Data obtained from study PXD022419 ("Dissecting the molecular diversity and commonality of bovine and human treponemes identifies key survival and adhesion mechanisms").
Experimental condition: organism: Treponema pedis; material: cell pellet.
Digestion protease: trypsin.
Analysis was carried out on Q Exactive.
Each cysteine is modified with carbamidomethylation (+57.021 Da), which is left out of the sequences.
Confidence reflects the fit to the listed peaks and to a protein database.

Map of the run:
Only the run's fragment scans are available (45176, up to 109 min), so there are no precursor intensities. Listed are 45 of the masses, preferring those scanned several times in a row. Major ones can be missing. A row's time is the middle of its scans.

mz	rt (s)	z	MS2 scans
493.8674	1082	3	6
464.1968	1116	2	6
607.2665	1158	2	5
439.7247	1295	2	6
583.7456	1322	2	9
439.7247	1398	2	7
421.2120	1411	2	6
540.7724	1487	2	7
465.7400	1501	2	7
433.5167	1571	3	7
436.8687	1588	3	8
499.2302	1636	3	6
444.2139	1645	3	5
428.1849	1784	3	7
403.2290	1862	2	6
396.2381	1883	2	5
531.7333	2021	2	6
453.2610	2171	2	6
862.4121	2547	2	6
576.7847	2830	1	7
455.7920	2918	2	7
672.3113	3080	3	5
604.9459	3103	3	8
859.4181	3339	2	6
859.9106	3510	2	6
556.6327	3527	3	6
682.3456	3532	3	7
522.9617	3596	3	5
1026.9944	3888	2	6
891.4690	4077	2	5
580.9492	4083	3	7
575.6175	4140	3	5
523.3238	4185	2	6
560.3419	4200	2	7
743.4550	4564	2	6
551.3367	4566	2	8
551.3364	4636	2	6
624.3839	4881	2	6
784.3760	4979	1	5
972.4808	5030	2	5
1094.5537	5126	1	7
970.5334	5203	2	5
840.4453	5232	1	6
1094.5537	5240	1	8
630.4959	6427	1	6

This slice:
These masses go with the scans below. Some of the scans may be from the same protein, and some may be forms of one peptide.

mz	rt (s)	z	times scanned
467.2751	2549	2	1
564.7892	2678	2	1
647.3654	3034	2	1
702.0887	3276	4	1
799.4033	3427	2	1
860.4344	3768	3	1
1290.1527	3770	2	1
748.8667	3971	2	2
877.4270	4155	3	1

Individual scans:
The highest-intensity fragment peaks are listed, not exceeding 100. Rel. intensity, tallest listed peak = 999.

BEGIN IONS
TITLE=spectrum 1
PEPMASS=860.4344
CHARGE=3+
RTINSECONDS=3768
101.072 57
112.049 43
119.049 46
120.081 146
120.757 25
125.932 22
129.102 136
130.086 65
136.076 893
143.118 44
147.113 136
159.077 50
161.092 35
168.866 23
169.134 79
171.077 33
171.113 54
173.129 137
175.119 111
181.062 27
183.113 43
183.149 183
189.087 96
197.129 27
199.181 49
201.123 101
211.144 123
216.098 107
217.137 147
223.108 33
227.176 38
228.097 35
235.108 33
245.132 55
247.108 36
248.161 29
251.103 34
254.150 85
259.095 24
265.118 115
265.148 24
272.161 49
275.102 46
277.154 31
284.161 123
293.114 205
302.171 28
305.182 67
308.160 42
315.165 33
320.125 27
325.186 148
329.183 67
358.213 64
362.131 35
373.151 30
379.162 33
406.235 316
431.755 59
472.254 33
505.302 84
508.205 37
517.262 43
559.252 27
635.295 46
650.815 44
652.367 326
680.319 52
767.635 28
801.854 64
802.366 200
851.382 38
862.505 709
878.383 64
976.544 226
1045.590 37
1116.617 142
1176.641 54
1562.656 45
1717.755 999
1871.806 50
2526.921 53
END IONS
Ranking: {"TSLSQYESVTGSYSLNPIFVTGTK": 0.99}
Fragment assignments:
- Y immonium, 136.076
- y8, 862.505
- y6, 652.367
- y4, 406.235
- y9, 976.544
- int YE, 293.114
- int PI-CO, 183.149
- int LNP, 325.186
- F immonium, 120.081
- int SL-CO, 173.129
- y1, 147.113
- y1-H2O, 129.102
- int PI, 211.144
- b3-H2O, 284.161
- int YE-CO, 265.118
- int SQ, 216.098
- int SL, 201.123
- b2, 189.087
- y5, 505.302
- int LSQ, 329.183
- y3, 305.182
- y1-NH3, 130.086
- int PIF, 358.213
- b8-H2O, 878.383
- y8 2+, 431.755
- Q immonium, 101.072
- b6, 680.319
- int TG, 159.077
- int YE-H2O, 275.102
- b5, 517.262
- int SL-H2O, 183.113
- int SQYE, 508.205
- a2, 161.092
- int SY, 251.103
- int SQY, 379.162
- int SY-CO, 223.108
- b2-H2O, 171.077
- int SLN, 315.165
- int NPIF, 472.254
- y2, 248.161
- b3, 302.171

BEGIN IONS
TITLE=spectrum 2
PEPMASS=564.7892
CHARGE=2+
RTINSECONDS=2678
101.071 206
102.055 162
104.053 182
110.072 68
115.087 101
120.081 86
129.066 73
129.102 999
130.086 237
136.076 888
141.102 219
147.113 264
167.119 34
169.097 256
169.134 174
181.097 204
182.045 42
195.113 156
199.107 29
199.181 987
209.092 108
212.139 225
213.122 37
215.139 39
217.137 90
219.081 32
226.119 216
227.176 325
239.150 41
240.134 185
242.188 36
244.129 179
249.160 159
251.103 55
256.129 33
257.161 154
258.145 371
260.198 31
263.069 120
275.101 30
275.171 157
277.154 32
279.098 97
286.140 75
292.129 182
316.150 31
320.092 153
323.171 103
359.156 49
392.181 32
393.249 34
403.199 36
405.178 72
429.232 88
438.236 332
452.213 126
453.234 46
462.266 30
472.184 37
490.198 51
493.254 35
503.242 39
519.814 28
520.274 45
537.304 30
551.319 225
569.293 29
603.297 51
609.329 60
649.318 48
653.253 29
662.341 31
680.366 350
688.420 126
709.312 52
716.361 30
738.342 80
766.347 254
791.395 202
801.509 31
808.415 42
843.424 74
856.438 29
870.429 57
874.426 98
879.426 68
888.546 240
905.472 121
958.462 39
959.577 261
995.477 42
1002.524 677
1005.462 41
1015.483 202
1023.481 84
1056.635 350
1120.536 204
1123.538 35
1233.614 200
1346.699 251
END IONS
Ranking: {"IGDYAFSISR": 0.99}
Fragment assignments:
- Y immonium, 136.076
- a3, 258.145
- y6, 680.366
- y9, 1015.483
- F immonium, 120.081
- b3, 286.140
- y7, 843.424
- y5, 609.329
- y8, 958.462
- y4, 462.266
Further peaks fit a co-eluting peptide: LLMDKDYIKEPPQELYQK (4+), giving y1 147.113, b2 227.176, y2 275.171, y3 438.236, y4 551.319, b6 716.361, y6 808.415, b7 879.426, y7 905.472, y8 1002.524, b11 1346.699

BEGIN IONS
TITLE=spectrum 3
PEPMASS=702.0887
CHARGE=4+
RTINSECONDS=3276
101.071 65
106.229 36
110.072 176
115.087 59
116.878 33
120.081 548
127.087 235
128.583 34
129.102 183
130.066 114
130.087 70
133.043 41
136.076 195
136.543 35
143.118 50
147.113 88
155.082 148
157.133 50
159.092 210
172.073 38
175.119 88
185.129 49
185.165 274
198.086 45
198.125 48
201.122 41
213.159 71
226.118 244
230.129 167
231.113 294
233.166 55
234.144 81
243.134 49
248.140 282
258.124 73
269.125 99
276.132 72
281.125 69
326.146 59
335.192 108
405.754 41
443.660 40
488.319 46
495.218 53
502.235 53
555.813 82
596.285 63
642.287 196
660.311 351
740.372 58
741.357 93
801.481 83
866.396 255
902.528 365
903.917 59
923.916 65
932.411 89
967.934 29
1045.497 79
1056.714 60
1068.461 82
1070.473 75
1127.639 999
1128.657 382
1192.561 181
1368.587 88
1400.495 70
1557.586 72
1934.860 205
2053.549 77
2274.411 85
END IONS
Ranking: {"GPGNSVFVLAGSTLHHYSN[Deamidated]GGSGSWTSK": 0.85}
Fragment assignments:
- F immonium, 120.081
- y9, 866.396
- a2, 127.087
- y3-H2O 2+, 159.092
- y19, 1934.860
- b7-NH3, 642.287
- Y immonium, 136.076
- y1-H2O, 129.102
- H immonium, 110.072
- b2, 155.082
- y3, 335.192
- int PGN, 269.125
- b8-NH3, 741.357
- y18 2+, 932.411
- y1, 147.113
- y13, 1368.587
- y11, 1068.461
- y2, 234.144
- y1-NH3, 130.087
- b4, 326.146
- y17 2+, 903.917
- b8-H2O, 740.372
- b6-NH3, 495.218
- y19 2+, 967.934

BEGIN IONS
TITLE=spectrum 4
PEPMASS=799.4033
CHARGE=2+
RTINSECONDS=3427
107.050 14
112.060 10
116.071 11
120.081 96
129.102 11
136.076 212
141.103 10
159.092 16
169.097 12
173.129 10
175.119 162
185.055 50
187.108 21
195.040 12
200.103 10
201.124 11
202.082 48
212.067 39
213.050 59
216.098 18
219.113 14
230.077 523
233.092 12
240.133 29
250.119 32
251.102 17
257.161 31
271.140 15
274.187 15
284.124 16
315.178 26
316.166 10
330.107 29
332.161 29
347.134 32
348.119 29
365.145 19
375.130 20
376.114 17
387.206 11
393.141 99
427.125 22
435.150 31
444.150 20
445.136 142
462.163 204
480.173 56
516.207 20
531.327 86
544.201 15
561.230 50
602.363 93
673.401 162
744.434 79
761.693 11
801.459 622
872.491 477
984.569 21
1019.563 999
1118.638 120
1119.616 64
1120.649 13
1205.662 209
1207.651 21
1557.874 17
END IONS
Ranking: {"DNYSVFAGAAAGSLVR": 0.99}
Fragment assignments:
- y11, 1019.563
- y9, 801.459
- b2, 230.077
- y10, 872.491
- Y immonium, 136.076
- y13, 1205.662
- b4-H2O, 462.163
- y7, 673.401
- y1, 175.119
- y12, 1118.638
- b3, 393.141
- F immonium, 120.081
- y6, 602.363
- y5, 531.327
- y8, 744.434
- b2-NH3, 213.050
- b4, 480.173
- b5-H2O, 561.230
- a2, 202.082
- b2-H2O, 212.067
- y2-NH3, 257.161
- int SV, 187.108
- b3-H2O, 375.130
- a3, 365.145
- int AGS, 216.098
- b3-NH3, 376.114
- int YS, 251.102
- y2, 274.187
- int AGAA, 271.140
- int FA, 219.113
- int SV-H2O, 169.097
- int YS-H2O, 233.092
- int SL, 201.124
- int SL-CO, 173.129
- int AGA, 200.103

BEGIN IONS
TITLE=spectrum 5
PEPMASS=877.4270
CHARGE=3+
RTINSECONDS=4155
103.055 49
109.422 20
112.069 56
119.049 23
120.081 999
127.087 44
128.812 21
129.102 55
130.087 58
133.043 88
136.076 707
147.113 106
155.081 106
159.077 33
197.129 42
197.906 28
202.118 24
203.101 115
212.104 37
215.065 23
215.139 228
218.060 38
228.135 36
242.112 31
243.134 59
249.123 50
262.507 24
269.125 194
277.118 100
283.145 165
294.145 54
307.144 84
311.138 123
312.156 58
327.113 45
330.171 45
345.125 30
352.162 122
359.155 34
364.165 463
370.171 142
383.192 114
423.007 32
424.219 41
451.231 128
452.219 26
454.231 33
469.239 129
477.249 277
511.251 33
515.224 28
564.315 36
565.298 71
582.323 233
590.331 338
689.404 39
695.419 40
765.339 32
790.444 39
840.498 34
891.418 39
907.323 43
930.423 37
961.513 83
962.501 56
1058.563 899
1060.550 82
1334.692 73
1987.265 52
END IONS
Ranking: {"EISAAGPSCIFYFEPGNTVLIGCK": 0.99}
Fragment assignments:
- F immonium, 120.081
- y10, 1058.563
- Y immonium, 136.076
- y3, 364.165
- y5, 590.331
- y4, 477.249
- int PGNTVL, 582.323
- a2, 215.139
- int PGN, 269.125
- int FY-CO, 283.145
- int PGNT, 370.171
- int PGNTV, 469.239
- int FY, 311.138
- b4-H2O, 383.192
- int GP, 155.081
- y1, 147.113
- int FE, 277.118
- C(cam) immonium, 133.043
- y2, 307.144
- y9, 961.513
- y12, 1334.692
- b2, 243.134
- b3-H2O, 312.156
- y1-NH3, 130.087
- y1-H2O, 129.102
- int FE-CO, 249.123
- int PSC-H2O, 327.113
- b3, 330.171
- int GP-CO, 127.087
- y7, 790.444
- y6, 689.404
- int GC, 218.060
- b6-H2O, 511.251
- b5-H2O, 454.231
- int SA, 159.077
- int GPS, 242.112
- int PSC, 345.125

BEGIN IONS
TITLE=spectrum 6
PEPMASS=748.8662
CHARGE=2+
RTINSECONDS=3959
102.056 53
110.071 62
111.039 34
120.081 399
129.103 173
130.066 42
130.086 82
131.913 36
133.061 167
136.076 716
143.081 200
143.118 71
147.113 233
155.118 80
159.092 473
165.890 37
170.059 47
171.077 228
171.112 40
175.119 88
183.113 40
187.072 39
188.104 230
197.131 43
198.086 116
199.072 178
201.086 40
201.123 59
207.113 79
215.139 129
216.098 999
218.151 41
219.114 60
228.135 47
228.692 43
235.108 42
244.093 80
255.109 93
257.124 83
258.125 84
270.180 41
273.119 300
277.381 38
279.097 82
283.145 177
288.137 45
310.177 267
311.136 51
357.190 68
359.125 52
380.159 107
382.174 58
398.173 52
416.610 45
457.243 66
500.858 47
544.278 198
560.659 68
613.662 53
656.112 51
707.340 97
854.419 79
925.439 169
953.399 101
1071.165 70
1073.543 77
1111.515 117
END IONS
Ranking: {"NTGLWAFYSFYK": 0.99}
Fragment assignments:
- b2, 216.098
- Y immonium, 136.076
- W immonium, 159.092
- F immonium, 120.081
- b3, 273.119
- y2, 310.177
- y1, 147.113
- a2, 188.104
- y4, 544.278
- b2-NH3, 199.072
- int FY-CO, 283.145
- y1-H2O, 129.103
- y7, 925.439
- y8, 1111.515
- b2-H2O, 198.086
- int FYS-H2O, 380.159
- y5, 707.340
- b3-H2O, 255.109
- int WA, 258.125
- y1-NH3, 130.086
- y6, 854.419
- int SF-CO, 207.113
- int GL-CO, 143.118
- int GLW, 357.190
- y3, 457.243
- int AF, 219.114
- int AFY, 382.174
- int FYS, 398.173
- int FY, 311.136
- int SF, 235.108
- int GL, 171.112

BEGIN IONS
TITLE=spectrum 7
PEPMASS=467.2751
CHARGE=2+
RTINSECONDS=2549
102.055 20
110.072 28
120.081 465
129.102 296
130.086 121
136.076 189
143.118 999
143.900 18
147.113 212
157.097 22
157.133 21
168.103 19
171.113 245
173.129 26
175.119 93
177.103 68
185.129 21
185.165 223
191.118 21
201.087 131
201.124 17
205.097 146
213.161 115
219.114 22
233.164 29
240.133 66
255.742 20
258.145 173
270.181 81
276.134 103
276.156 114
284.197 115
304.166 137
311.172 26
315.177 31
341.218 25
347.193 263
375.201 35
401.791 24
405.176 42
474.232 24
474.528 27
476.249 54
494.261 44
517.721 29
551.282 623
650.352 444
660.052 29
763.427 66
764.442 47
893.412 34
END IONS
Ranking: {"GIIVGFAEK": 0.99}
Fragment assignments:
- a2, 143.118
- y5, 551.282
- F immonium, 120.081
- y6, 650.352
- y1-H2O, 129.102
- y3, 347.193
- b2, 171.113
- int IV-CO, 185.165
- y1, 147.113
- y2-H2O, 258.145
- int GF, 205.097
- int VGF, 304.166
- int AE, 201.087
- y1-NH3, 130.086
- int IV, 213.161
- b3, 284.197
- y2, 276.156
- int GFA, 276.134
- int IVG, 270.181
- int GF-CO, 177.103
- y7, 763.427
- y4-H2O, 476.249
- y4, 494.261
- int GFAE, 405.176
- int VGFA, 375.201
- int FA, 219.114
- int VG, 157.097
- int FA-CO, 191.118
- E immonium, 102.055

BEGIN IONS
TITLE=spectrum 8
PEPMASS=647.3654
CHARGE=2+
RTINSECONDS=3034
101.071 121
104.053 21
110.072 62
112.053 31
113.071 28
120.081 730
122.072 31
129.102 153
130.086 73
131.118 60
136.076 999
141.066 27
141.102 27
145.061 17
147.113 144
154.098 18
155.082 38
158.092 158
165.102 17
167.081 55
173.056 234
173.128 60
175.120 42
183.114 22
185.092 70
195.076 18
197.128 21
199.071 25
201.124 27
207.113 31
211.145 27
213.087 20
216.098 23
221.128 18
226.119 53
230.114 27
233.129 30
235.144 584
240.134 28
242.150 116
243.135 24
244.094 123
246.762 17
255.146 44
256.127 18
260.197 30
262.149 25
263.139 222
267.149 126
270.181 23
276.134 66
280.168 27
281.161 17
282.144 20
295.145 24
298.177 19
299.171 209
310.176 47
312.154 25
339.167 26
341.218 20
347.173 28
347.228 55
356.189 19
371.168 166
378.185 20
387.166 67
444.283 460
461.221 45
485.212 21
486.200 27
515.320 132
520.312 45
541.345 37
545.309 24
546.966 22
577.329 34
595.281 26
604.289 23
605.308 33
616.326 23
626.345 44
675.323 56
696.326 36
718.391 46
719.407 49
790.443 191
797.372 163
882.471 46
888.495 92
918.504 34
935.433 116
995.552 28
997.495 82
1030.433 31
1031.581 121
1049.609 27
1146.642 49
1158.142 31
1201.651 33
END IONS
Ranking: {"YVLQFQAPSIK": 0.98}
Fragment assignments:
- Y immonium, 136.076
- F immonium, 120.081
- a2, 235.144
- y4, 444.283
- b2, 263.139
- y7, 790.443
- y1-H2O, 129.102
- y1, 147.113
- y5, 515.320
- y9, 1031.581
- Q immonium, 101.071
- int LQ, 242.150
- y1-NH3, 130.086
- int PS, 185.092
- int QF, 276.134
- int SI-CO, 173.128
- int PS-H2O, 167.081
- y3, 347.228
- y6-NH3, 626.345
- y8, 918.504
- y2, 260.197
- int FQA, 347.173
- int SI, 201.124
- int PSI-H2O, 280.168
- int SI-H2O, 183.114
- int VLQ, 341.218
- int PSI, 298.177

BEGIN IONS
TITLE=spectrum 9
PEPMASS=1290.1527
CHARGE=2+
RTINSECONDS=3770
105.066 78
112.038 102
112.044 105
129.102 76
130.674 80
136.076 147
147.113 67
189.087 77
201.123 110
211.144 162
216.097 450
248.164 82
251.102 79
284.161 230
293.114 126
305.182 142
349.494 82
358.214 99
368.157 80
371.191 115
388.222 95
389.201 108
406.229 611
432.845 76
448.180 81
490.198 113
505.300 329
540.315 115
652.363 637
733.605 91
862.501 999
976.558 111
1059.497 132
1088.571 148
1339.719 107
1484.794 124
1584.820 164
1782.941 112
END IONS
Same neutral mass as scan 1, in a different charge state and at about the same time. The peaks in common include scan 1's y1, y2, y3, y4, y5, y6, y8 and y9.
Ranking: {"TSLSQYESVTGSYSLNPIFVTGTK": 0.99}
Fragment assignments:
- y8, 862.501
- y6, 652.363
- y4, 406.229
- int SQ, 216.097
- y5, 505.300
- b3-H2O, 284.161
- y15, 1584.820
- int PI, 211.144
- Y immonium, 136.076
- y3, 305.182
- int YE, 293.114
- b4-H2O, 371.191
- y9, 976.558
- int SL, 201.123
- b4, 389.201
- y12, 1339.719
- int PIF, 358.214
- y4-H2O, 388.222
- y2, 248.164
- int SY, 251.102
- b2, 189.087
- y1-H2O, 129.102
- y1, 147.113

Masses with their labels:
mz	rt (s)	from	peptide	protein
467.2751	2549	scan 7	GIIVGFAEK	Lipoprotein (S6A431)
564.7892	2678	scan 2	IGDYAFSISR	Na/Pi cotransporter (S6A8L4)
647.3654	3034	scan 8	YVLQFQAPSIK	Na/Pi cotransporter (S6A8L4)
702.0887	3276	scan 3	GPGNSVFVLAGSTLHHYSN[Deamidated]GGSGSWTSK	Lipoprotein (S6A431)
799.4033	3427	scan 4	DNYSVFAGAAAGSLVR	Lipoprotein (S6A431)
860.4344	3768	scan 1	TSLSQYESVTGSYSLNPIFVTGTK	Lipoprotein (S6A431)
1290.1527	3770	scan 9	TSLSQYESVTGSYSLNPIFVTGTK	Lipoprotein (S6A431)
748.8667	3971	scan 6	NTGLWAFYSFYK	Lipoprotein (S6A431)
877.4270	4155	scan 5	EISAAGPSCIFYFEPGNTVLIGCK	Lipoprotein (S6A431)

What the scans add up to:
- Scans 1, 3, 4, 5, 6, 7 and 9: 6 peptides of Lipoprotein (TPE_1551, S6A431, Treponema pedis). These scans cover residues 45-53, 198-249 and 281-332 of its 338 residues.
- Scans 2 and 8: 2 peptides of Na/Pi cotransporter (TPE_1539, S6A8L4, Treponema pedis). These scans cover residues 311-321 and 518-527 of its 533 residues.